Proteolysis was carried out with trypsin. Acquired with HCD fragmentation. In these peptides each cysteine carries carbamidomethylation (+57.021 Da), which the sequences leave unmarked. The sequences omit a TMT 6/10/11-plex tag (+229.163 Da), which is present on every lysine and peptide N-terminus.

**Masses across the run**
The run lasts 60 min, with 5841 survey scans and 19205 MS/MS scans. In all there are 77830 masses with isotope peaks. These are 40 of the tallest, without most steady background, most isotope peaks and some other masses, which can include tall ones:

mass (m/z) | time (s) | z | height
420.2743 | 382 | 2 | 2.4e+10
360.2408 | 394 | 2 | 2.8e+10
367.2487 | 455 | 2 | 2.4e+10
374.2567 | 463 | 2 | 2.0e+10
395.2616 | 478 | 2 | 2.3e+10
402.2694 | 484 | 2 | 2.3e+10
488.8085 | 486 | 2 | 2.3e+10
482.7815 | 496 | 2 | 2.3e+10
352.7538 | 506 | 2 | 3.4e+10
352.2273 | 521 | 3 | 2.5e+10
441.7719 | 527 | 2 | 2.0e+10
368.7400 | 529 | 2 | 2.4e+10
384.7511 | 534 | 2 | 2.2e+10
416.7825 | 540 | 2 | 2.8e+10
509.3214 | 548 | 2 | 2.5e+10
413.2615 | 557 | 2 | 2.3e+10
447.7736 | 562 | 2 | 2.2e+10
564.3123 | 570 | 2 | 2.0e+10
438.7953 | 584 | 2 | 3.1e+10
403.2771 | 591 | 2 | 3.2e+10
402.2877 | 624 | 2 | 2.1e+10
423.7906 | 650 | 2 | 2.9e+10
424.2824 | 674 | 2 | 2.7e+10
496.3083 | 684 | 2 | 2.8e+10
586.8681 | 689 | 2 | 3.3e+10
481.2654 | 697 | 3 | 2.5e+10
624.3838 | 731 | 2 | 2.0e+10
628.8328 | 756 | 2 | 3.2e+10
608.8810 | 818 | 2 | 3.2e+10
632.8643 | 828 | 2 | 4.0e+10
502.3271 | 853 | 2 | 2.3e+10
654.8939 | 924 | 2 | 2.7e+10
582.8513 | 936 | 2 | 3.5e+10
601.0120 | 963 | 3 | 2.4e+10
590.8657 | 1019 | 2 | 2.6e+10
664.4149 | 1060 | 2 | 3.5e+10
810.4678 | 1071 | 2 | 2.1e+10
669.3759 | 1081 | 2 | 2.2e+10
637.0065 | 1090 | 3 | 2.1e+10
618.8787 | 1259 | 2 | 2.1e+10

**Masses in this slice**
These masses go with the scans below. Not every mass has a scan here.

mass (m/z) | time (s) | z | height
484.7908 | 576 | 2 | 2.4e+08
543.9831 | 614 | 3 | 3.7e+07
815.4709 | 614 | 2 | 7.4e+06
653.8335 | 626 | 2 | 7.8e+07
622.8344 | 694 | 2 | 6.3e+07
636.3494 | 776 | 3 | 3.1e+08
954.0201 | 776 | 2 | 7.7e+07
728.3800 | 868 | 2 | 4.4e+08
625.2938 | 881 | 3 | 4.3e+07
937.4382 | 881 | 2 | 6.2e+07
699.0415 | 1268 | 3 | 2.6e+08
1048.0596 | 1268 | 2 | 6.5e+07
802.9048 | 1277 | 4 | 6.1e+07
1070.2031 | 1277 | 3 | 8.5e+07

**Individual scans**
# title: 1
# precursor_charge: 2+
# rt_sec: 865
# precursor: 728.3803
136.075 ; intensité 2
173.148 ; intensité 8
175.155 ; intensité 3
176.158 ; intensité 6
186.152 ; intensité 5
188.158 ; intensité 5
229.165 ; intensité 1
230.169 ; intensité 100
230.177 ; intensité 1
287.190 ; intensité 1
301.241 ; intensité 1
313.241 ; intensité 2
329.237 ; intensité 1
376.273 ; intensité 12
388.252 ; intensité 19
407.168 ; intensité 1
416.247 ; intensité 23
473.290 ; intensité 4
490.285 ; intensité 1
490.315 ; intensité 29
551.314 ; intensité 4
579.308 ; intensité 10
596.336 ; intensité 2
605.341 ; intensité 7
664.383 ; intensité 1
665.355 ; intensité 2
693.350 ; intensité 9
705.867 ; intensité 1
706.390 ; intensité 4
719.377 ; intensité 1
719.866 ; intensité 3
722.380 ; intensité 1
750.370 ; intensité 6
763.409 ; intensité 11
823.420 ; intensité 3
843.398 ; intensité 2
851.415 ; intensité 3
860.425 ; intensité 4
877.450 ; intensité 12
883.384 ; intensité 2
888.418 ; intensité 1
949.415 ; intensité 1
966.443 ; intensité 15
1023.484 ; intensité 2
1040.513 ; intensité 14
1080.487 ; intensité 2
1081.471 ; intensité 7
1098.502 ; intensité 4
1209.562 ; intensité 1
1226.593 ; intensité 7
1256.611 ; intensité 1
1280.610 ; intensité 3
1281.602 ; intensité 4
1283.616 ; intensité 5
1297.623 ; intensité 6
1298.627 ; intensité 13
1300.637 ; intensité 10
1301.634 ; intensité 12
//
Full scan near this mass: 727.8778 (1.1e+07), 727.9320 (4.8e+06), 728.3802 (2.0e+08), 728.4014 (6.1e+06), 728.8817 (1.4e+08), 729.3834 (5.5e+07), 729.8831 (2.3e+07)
Potential peptides:
#1 WYNGTDNK | very high, 99%
Matched peaks: 230.169 (intact tag) | 490.315 (y(2)+) | 416.247 (b(1)+) | 388.252 (a(1)+) | 966.443 (b(6)+) | 1040.513 (y(7)+) | 877.450 (y(6)+) | 376.273 (y(1)+) | 763.409 (y(5)+) | 579.308 (b(2)+) | 693.350 (b(3)+) | 605.341 (y(3)+) | 750.370 (b(4)+) | 860.425 (y(6)-NH3+) | 551.314 (a(2)+) | 706.390 (y(4)+) | 473.290 (y(2)-NH3+) | 823.420 (a(5)+) | 851.415 (b(5)+) | 719.866 (precursor-NH3++) | 136.075 (imm(Y)) | 1080.487 (b(7)+) | 665.355 (a(3)+) | 1023.484 (y(7)-NH3+) | 949.415 (b(6)-NH3+) | 719.377 (precursor-H2O++) | 722.380 (a(4)+)

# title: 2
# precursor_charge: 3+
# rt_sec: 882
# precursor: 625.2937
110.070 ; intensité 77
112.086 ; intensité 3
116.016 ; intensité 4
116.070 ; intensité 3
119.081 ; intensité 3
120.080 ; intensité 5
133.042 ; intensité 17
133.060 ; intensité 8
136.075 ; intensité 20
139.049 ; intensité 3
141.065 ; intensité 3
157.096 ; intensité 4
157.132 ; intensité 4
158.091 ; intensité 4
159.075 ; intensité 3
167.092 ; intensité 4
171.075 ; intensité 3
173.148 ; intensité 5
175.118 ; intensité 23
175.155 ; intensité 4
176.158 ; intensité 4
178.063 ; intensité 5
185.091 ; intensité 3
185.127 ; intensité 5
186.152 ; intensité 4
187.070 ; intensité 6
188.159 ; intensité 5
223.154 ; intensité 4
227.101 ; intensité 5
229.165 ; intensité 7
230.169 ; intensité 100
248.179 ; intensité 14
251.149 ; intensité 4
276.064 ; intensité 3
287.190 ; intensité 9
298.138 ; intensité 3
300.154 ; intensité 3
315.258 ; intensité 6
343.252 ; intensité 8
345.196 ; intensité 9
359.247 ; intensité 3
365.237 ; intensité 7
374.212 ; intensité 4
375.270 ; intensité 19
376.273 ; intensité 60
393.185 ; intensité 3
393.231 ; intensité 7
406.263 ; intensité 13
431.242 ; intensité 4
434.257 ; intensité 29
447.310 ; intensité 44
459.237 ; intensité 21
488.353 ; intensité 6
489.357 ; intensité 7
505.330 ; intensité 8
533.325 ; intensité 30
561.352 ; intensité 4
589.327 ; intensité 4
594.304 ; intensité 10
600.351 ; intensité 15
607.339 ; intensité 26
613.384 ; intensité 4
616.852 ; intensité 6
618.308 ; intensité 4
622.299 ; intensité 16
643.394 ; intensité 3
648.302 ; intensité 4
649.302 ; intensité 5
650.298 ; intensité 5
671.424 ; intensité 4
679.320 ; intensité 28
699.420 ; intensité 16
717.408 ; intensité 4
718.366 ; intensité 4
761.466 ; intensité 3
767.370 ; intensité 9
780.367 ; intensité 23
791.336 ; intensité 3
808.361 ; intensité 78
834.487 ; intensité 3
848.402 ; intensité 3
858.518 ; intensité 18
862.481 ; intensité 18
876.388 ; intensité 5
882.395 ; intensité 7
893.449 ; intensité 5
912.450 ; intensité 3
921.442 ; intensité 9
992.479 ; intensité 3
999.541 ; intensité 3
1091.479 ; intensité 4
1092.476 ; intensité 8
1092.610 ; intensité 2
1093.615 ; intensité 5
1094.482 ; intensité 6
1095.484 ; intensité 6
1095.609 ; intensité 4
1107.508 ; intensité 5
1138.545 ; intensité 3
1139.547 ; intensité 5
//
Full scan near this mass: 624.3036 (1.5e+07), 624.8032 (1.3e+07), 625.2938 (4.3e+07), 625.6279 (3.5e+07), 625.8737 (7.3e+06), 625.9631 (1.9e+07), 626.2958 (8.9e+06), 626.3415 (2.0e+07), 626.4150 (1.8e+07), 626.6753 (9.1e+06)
Potential peptides:
#1 DNYGELADCCAK | very high, 99%
Matched peaks: 230.169 (intact tag) | 808.361 (b(5)+) | 376.273 (y(1)+) | 447.310 (y(2)+) | 679.320 (b(4)+) | 607.339 (y(3)+) | 780.367 (a(5)+) | 459.237 (b(2)+) | 136.075 (imm(Y)) | 133.042 (imm(C(cam))) | 622.299 (b(3)+) | 594.304 (a(3)+) | 921.442 (b(6)+) | 345.196 (b(1)+) | 767.370 (y(4)+) | 882.395 (y(5)+) | 893.449 (a(6)+) | 1107.508 (b(8)+) | 589.327 (y(3)-H2O+) | 431.242 (a(2)+) | 791.336 (b(5)-NH3+) | 992.479 (b(7)+) | 300.154 (int(GEL)) | 359.247 (y(1)-NH3+)

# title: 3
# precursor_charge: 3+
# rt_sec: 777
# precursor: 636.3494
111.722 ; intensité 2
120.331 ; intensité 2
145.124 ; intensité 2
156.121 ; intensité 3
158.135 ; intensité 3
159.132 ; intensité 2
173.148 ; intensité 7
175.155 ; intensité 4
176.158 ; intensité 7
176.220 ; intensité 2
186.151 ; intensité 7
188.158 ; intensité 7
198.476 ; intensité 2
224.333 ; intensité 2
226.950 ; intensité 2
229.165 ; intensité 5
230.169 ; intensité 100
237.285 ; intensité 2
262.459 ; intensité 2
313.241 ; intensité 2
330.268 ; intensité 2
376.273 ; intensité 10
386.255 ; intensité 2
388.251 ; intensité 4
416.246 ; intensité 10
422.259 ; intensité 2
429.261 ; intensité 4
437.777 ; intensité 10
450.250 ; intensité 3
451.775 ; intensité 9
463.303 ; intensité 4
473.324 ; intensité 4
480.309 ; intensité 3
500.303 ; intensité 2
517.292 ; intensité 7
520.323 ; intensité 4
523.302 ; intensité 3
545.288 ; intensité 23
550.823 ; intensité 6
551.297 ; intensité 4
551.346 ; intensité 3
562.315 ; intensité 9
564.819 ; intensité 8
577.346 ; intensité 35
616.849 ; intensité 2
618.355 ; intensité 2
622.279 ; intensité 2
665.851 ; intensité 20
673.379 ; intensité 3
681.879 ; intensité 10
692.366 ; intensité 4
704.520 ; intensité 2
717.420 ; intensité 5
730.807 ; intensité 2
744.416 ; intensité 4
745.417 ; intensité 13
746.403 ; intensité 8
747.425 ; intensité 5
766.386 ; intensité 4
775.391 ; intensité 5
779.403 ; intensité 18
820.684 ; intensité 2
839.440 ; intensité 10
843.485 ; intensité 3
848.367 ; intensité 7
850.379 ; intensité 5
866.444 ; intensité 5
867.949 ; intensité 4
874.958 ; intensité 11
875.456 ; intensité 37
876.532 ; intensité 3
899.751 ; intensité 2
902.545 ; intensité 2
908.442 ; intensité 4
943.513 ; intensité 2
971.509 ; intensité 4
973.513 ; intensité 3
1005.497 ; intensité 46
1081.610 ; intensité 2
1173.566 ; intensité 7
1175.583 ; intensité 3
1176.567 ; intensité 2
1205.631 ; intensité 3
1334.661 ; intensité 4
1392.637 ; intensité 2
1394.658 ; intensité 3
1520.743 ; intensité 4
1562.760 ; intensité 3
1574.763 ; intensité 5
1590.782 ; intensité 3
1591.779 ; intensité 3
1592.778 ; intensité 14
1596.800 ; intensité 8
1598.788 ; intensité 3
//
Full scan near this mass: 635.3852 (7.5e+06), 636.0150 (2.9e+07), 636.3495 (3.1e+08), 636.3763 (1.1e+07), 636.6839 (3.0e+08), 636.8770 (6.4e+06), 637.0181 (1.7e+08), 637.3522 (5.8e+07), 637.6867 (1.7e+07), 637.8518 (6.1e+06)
Potential peptides:
#1 WEKPESDGGSK | very high, 99%
Matched peaks: 230.169 (intact tag) | 1005.497 (y(8)+) | 577.346 (y(4)+) | 545.288 (b(2)+) | 665.851 (b(7)++) | 779.403 (y(6)+) | 376.273 (y(1)+) | 681.879 (y(9)++) | 416.246 (b(1)+) | 451.775 (b(3)++) | 564.819 (b(5)++) | 746.403 (y(10)++) | 517.292 (a(2)+) | 388.251 (a(1)+) | 692.366 (y(5)+) | 908.442 (y(7)+) | 463.303 (y(2)+) | 520.323 (y(3)+) | 766.386 (b(10)++) | 500.303 (b(4)++) | 902.545 (b(3)+)

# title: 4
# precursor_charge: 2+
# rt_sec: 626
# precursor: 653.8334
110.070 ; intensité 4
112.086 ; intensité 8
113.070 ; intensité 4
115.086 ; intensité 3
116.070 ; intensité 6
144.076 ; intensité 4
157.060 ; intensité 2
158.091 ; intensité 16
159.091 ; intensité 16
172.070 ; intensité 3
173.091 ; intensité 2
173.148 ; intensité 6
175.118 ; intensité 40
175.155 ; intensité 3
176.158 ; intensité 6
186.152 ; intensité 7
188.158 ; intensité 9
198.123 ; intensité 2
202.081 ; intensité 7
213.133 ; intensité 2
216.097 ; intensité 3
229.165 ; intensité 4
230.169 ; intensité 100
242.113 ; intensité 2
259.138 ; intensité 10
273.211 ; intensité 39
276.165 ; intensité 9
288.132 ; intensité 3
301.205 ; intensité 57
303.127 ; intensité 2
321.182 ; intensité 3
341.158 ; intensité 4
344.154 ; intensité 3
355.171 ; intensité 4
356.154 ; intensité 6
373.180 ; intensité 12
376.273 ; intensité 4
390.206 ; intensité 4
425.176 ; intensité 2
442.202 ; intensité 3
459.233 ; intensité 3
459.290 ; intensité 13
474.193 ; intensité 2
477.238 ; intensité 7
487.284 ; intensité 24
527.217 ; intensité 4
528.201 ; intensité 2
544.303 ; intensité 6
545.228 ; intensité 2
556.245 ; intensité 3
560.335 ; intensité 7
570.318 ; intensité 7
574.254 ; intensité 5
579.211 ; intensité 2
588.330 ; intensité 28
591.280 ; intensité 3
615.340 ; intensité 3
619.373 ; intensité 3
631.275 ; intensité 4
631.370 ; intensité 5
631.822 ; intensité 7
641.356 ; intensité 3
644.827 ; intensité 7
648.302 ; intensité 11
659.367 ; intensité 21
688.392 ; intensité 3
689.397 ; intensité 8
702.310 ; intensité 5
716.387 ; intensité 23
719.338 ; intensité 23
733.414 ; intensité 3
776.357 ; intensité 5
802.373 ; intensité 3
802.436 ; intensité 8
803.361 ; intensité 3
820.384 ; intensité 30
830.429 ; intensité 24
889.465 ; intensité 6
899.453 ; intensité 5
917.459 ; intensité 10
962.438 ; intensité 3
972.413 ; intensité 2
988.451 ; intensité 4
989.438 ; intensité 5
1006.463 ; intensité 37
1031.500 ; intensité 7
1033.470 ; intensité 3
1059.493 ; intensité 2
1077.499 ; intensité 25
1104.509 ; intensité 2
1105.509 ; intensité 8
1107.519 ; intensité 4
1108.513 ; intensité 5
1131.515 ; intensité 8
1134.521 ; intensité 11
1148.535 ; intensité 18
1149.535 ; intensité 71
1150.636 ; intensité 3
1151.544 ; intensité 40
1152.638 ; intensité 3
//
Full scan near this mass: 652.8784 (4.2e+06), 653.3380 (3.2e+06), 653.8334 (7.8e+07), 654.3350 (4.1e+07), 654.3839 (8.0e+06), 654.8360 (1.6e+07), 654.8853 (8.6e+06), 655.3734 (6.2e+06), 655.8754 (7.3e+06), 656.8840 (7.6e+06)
Potential peptides:
#1 AWTAGNSNTR | very high, 99%
Matched peaks: 230.169 (intact tag) | 301.205 (b(1)+) | 175.118 (y(1)+) | 273.211 (a(1)+) | 1006.463 (y(9)+) | 820.384 (y(8)+) | 588.330 (b(3)+) | 830.429 (b(6)+) | 487.284 (b(2)+) | 719.338 (y(7)+) | 716.387 (b(5)+) | 659.367 (b(4)+) | 159.091 (imm(W)) | 158.091 (y(1)-NH3+) | 459.290 (a(2)+) | 373.180 (y(3)-NH3+) | 648.302 (y(6)+) | 917.459 (b(7)+) | 259.138 (y(2)-NH3+) | 276.165 (y(2)+) | 112.086 (imm(R-NH3)) | 802.436 (a(6)+) | 477.238 (y(4)+) | 1031.500 (b(8)+) | 560.335 (a(3)+) | 202.081 (int(NS)) | 570.318 (b(3)-H2O+) | 644.827 (precursor-H2O++) | 889.465 (a(7)+) | 631.370 (a(4)+) | 574.254 (y(5)-NH3+) | 989.438 (y(9)-NH3+) | 899.453 (b(7)-H2O+) | 702.310 (y(7)-NH3+) | 144.076 (int(GN-CO)) | 988.451 (y(9)-H2O+) | 631.275 (y(6)-NH3+) | 390.206 (y(3)+) | 288.132 (int(WT)) | 641.356 (b(4)-H2O+) | 803.361 (y(8)-NH3+) | 688.392 (a(5)+) | 172.070 (int(GN)) | 802.373 (y(8)-H2O+) | 591.280 (y(5)+) | 216.097 (int(NT)) | 344.154 (int(TAGN)) | 173.091 (int(TA)) | 303.127 (int(SNT))

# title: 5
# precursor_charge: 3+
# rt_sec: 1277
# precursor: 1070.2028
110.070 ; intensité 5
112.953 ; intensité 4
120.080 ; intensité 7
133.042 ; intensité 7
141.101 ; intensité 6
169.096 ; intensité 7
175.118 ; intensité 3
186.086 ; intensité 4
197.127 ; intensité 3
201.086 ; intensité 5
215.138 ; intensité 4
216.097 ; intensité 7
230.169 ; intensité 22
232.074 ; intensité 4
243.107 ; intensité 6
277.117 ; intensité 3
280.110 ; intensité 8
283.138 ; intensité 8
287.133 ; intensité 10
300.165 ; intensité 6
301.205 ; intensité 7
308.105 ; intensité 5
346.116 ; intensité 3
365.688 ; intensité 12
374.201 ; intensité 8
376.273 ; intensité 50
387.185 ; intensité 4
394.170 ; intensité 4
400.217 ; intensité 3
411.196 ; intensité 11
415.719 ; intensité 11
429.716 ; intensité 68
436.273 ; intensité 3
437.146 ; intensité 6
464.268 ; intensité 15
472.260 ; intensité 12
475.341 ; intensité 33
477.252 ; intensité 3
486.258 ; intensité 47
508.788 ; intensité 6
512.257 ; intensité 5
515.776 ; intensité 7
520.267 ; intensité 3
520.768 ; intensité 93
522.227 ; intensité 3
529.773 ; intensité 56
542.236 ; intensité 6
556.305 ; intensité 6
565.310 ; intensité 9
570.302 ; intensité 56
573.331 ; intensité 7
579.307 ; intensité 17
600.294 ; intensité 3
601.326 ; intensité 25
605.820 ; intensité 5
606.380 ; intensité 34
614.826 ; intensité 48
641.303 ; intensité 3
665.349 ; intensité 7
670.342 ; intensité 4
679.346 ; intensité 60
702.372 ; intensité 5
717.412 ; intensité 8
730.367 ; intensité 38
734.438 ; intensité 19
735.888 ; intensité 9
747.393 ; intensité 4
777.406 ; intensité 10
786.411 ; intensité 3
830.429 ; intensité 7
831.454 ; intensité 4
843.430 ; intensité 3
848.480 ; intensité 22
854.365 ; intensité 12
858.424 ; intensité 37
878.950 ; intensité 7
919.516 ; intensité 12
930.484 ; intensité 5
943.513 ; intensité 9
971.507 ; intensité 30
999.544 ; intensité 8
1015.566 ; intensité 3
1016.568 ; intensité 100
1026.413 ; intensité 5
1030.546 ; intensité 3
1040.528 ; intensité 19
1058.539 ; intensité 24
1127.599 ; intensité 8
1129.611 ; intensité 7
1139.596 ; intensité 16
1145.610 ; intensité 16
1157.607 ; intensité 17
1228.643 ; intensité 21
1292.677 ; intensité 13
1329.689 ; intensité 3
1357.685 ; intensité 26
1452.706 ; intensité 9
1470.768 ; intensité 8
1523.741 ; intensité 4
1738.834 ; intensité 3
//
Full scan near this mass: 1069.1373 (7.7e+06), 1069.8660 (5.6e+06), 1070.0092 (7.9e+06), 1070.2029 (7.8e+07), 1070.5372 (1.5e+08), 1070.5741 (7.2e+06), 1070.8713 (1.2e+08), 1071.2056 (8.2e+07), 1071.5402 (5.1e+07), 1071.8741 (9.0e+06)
Potential peptides:
#1 AYHEQLSVAEITNACFEPANQMVK | very high, 99%
Matched peaks: 1016.568 (y(7)+) | 520.768 (b(7)-H2O++) | 429.716 (b(5)++) | 679.346 (b(10)++) | 570.302 (b(8)-H2O++) | 529.773 (b(7)++) | 376.273 (y(1)+) | 614.826 (b(9)++) | 486.258 (b(6)++) | 730.367 (b(4)+) | 858.424 (b(5)+) | 606.380 (y(3)+) | 475.341 (y(2)+) | 971.507 (b(6)+) | 1357.685 (b(10)+) | 601.326 (b(3)+) | 1058.539 (b(7)+) | 848.480 (y(5)+) | 230.169 (intact tag) | 1228.643 (b(9)+) | 734.438 (y(4)+) | 1040.528 (b(7)-H2O+) | 579.307 (b(8)++) | 1157.607 (b(8)+) | 1139.596 (b(8)-H2O+) | 1145.610 (y(8)+) | 464.268 (b(2)+) | 1292.677 (y(9)+) | 365.688 (b(4)++) | 919.516 (y(6)+) | 411.196 (int(PANQ)) | 777.406 (b(12)-H2O++) | 287.133 (int(TNA)) | 1452.706 (y(10)+) | 735.888 (b(11)++) | 943.513 (a(6)+) | 999.544 (y(7)-NH3+) | 280.110 (int(CF-CO)) | 1127.599 (y(8)-H2O+) | 283.138 (int(PAN)) | 717.412 (y(4)-NH3+) | 1470.768 (b(11)+) | 301.205 (b(1)+) | 878.950 (b(14)++) | 573.331 (a(3)+) | 830.429 (a(5)+) | 120.080 (imm(F)) | 216.097 (int(TN)) | 169.096 (int(PA)) | 133.042 (imm(C(cam))) | 1129.611 (a(8)+) | 141.101 (int(PA-CO)) | 542.236 (int(PANQM)) | 508.788 (y(7)++) | 243.107 (int(NQ)) | 437.146 (int(CFE)) | 110.070 (imm(H)) | 201.086 (int(AE)) | 702.372 (a(4)+) | 605.820 (b(9)-H2O++) | 308.105 (int(CF)) | 186.086 (int(NA)) | 831.454 (y(5)-NH3+) | 387.185 (int(SVAE)) | 670.342 (b(10)-H2O++) | 232.074 (int(AC)) | 1523.741 (y(11)+) | 215.138 (int(IT)) | 1329.689 (a(10)+) | 346.116 (int(NAC)) | 400.217 (int(ITNA)) | 477.252 (b(6)-H2O++) | 641.303 (int(PANQMV)) | 786.411 (b(12)++) | 843.430 (b(13)++) | 436.273 (a(2)+) | 197.127 (int(IT-H2O)) | 1030.546 (a(7)+) | 1738.834 (y(13)+) | 277.117 (int(FE))

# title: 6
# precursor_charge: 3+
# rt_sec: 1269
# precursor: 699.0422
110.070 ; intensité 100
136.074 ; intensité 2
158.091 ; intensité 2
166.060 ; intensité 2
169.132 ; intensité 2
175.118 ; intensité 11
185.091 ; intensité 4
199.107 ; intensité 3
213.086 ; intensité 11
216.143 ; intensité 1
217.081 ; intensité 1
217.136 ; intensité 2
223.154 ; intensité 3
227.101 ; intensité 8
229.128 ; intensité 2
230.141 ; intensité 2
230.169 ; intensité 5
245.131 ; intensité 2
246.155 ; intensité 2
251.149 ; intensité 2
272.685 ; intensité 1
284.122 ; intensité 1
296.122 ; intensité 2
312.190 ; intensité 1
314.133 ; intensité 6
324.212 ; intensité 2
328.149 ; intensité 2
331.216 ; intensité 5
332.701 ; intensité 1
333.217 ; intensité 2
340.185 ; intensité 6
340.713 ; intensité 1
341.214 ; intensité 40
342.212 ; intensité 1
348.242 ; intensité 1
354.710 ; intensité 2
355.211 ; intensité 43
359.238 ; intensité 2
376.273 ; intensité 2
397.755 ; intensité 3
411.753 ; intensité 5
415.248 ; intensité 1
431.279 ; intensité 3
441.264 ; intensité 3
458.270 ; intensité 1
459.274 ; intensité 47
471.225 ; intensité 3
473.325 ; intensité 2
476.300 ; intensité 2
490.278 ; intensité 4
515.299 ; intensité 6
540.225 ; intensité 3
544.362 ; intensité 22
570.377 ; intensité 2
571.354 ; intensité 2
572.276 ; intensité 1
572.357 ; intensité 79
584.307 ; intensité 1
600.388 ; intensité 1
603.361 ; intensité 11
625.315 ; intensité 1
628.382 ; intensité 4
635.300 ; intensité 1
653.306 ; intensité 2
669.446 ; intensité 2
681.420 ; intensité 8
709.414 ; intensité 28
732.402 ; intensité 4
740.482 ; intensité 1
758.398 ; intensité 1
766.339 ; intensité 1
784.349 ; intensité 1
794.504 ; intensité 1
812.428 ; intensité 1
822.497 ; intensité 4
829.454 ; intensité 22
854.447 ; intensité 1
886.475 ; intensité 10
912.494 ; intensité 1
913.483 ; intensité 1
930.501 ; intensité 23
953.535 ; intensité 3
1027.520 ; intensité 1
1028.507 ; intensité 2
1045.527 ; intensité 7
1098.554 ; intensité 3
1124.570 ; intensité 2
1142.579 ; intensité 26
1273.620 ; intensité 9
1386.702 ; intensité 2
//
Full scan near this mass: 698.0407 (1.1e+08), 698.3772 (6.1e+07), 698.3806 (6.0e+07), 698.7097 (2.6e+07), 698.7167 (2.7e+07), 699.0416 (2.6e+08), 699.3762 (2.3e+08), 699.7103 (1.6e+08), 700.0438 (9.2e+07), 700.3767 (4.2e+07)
Potential peptides:
#1 TQIHIMPDTPEIMLAR | very high, 99%
Matched peaks: 110.070 (imm(H)) | 572.357 (b(3)+) | 459.274 (b(2)+) | 355.211 (b(4)++) | 709.414 (b(4)+) | 1142.579 (y(10)+) | 930.501 (y(8)+) | 544.362 (a(3)+) | 829.454 (y(7)+) | 175.118 (y(1)+) | 213.086 (int(PD)) | 603.361 (y(5)+) | 1273.620 (y(11)+) | 227.101 (int(PE)) | 681.420 (a(4)+) | 1045.527 (y(9)+) | 340.185 (int(PEI)) | 314.133 (int(PDT)) | 411.753 (b(5)++) | 331.216 (b(1)+) | 230.169 (intact tag) | 490.278 (y(4)+) | 822.497 (b(5)+) | 732.402 (y(6)+) | 185.091 (int(PD-CO)) | 431.279 (a(2)+) | 199.107 (int(TP)) | 471.225 (int(PEIM)) | 223.154 (int(IH-CO)) | 540.225 (int(PDTPE)) | 441.264 (b(2)-H2O+) | 953.535 (b(6)+) | 246.155 (y(2)+) | 328.149 (int(TPE)) | 296.122 (int(PDT-H2O)) | 359.238 (y(3)+) | 653.306 (int(PDTPEI)) | 245.131 (int(IM)) | 217.136 (int(IM-CO)) | 1386.702 (y(12)+) | 251.149 (int(IH)) | 158.091 (y(1)-NH3+) | 1124.570 (y(10)-H2O+) | 229.128 (y(2)-NH3+) | 1028.507 (y(9)-NH3+) | 342.212 (y(3)-NH3+) | 794.504 (a(5)+) | 584.307 (int(PEIML)) | 913.483 (y(8)-NH3+) | 812.428 (y(7)-NH3+) | 1027.520 (y(9)-H2O+) | 912.494 (y(8)-H2O+) | 217.081 (int(DT))

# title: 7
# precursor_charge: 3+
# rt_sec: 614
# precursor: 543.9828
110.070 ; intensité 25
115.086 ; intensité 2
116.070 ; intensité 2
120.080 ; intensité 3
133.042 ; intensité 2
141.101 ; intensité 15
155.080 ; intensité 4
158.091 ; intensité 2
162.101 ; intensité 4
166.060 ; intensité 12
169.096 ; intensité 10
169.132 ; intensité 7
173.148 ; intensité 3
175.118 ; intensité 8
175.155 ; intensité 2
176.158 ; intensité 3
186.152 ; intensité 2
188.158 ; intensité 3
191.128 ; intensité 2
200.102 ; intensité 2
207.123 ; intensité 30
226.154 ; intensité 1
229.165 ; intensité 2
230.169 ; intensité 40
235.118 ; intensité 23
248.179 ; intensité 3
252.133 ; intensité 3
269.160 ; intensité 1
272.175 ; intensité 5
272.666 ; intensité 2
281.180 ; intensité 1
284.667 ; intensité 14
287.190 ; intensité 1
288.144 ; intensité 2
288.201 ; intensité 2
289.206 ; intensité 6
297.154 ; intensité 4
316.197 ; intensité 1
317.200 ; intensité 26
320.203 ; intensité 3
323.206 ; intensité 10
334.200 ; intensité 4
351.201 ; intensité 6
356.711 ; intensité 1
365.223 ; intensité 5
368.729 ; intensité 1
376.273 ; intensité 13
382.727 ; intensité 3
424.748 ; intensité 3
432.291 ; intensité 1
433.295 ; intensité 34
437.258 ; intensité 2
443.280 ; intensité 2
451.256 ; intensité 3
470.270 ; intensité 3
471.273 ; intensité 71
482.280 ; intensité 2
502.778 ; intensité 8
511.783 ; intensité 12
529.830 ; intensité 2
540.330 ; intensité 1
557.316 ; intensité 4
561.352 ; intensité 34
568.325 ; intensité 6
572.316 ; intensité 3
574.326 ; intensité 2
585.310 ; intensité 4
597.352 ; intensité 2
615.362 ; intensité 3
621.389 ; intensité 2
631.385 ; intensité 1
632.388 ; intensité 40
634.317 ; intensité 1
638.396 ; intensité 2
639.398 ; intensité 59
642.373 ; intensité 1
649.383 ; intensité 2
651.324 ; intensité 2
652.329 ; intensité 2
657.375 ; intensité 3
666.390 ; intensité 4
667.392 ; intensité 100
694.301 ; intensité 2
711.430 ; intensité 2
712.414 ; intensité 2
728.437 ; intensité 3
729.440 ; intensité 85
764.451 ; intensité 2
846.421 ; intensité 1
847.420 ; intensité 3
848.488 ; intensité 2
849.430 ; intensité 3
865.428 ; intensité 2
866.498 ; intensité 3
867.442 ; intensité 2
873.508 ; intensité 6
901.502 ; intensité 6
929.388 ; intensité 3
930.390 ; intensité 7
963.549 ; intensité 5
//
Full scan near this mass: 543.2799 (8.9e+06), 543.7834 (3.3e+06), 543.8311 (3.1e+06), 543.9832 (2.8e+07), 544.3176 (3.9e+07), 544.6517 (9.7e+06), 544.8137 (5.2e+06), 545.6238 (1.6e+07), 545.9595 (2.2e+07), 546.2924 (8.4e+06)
Potential peptides:
#1 SPGPVPHPAQGK | very high, 99%
Matched peaks: 667.392 (b(5)+) | 729.440 (y(5)+) | 471.273 (b(3)+) | 639.398 (a(5)+) | 632.388 (y(4)+) | 230.169 (intact tag) | 433.295 (y(2)+) | 561.352 (y(3)+) | 207.123 (int(PH-CO)) | 317.200 (b(1)+) | 110.070 (imm(H)) | 235.118 (int(PH)) | 141.101 (int(PA-CO)) | 376.273 (y(1)+) | 169.096 (int(PA)) | 351.201 (int(PGPV)) | 568.325 (b(4)+) | 901.502 (b(7)+) | 873.508 (a(7)+) | 289.206 (a(1)+) | 365.223 (y(5)++) | 963.549 (y(7)+) | 155.080 (int(PG)) | 585.310 (int(PGPVPH)) | 297.154 (int(PAQ)) | 451.256 (b(7)++) | 866.498 (y(6)+) | 615.362 (y(4)-NH3+) | 252.133 (int(PGP)) | 657.375 (y(11)++) | 712.414 (y(5)-NH3+) | 443.280 (a(3)+) | 272.666 (y(3)-NH3++) | 482.280 (y(7)++) | 764.451 (b(6)+) | 649.383 (b(5)-H2O+) | 200.102 (int(AQ)) | 540.330 (a(4)+) | 281.180 (y(3)++) | 356.711 (y(5)-NH3++)

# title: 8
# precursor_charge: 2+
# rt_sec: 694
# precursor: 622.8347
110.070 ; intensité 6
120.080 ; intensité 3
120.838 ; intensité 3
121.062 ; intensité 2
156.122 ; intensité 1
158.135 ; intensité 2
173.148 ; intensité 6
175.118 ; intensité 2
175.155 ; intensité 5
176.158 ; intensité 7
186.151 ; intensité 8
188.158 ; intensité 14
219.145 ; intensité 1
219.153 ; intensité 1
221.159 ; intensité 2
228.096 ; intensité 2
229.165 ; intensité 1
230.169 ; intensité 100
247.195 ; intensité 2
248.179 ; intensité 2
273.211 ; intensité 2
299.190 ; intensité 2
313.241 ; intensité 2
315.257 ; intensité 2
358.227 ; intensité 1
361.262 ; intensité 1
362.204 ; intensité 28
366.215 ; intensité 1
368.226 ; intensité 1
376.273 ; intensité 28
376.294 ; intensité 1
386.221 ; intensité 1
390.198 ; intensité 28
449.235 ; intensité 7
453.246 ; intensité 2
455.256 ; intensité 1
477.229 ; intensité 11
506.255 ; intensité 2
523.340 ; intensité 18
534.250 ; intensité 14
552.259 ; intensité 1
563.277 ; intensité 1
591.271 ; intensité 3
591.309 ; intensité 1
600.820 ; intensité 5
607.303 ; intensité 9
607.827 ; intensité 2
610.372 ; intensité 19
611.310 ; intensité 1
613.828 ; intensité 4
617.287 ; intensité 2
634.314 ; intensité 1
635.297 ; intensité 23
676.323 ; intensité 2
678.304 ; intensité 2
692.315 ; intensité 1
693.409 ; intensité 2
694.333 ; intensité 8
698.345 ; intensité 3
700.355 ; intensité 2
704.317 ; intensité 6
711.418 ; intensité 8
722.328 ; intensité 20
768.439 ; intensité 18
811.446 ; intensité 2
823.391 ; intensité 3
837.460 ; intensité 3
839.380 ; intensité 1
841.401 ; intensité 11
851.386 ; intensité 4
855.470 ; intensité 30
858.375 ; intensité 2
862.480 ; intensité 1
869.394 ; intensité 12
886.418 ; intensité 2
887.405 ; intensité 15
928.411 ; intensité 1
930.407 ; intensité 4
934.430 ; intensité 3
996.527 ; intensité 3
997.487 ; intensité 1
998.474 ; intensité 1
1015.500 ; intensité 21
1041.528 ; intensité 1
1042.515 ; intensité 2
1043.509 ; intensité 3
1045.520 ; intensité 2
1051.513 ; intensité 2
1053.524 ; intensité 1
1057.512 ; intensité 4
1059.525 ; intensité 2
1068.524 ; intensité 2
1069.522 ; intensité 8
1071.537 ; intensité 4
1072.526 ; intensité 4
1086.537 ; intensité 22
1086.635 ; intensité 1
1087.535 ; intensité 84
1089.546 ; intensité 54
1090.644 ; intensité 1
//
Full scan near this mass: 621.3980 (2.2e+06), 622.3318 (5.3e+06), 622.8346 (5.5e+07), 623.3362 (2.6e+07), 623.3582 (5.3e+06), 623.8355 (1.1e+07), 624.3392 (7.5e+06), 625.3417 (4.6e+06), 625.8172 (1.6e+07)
Potential peptides:
#1 CSGTSFK | very high, 99%
Matched peaks: 230.169 (intact tag) | 855.470 (y(6)+) | 390.198 (b(1)+) | 362.204 (a(1)+) | 376.273 (y(1)+) | 635.297 (b(4)+) | 722.328 (b(5)+) | 610.372 (y(3)+) | 768.439 (y(5)+) | 523.340 (y(2)+) | 534.250 (b(3)+) | 869.394 (b(6)+) | 477.229 (b(2)+) | 841.401 (a(6)+) | 607.303 (a(4)+) | 711.418 (y(4)+) | 694.333 (a(5)+) | 449.235 (a(2)+) | 704.317 (b(5)-H2O+) | 613.828 (precursor-H2O++) | 851.386 (b(6)-H2O+) | 120.080 (imm(F)) | 837.460 (y(6)-H2O+) | 617.287 (b(4)-H2O+) | 506.255 (a(3)+) | 693.409 (y(4)-H2O+)

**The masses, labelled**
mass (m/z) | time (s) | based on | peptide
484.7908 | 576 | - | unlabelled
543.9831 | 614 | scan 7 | SPGPVPHPAQGK
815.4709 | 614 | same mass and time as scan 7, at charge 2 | SPGPVPHPAQGK
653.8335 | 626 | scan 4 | AWTAGNSNTR
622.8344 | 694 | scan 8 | CSGTSFK
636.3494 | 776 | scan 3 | WEKPESDGGSK
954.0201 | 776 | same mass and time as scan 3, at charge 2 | WEKPESDGGSK
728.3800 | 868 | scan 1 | WYNGTDNK
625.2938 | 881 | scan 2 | DNYGELADCCAK
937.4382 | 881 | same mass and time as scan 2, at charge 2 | DNYGELADCCAK
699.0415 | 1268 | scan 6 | TQIHIMPDTPEIMLAR
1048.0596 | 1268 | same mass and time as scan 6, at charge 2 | TQIHIMPDTPEIMLAR
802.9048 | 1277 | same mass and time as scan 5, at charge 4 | AYHEQLSVAEITNACFEPANQMVK
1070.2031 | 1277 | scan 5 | AYHEQLSVAEITNACFEPANQMVK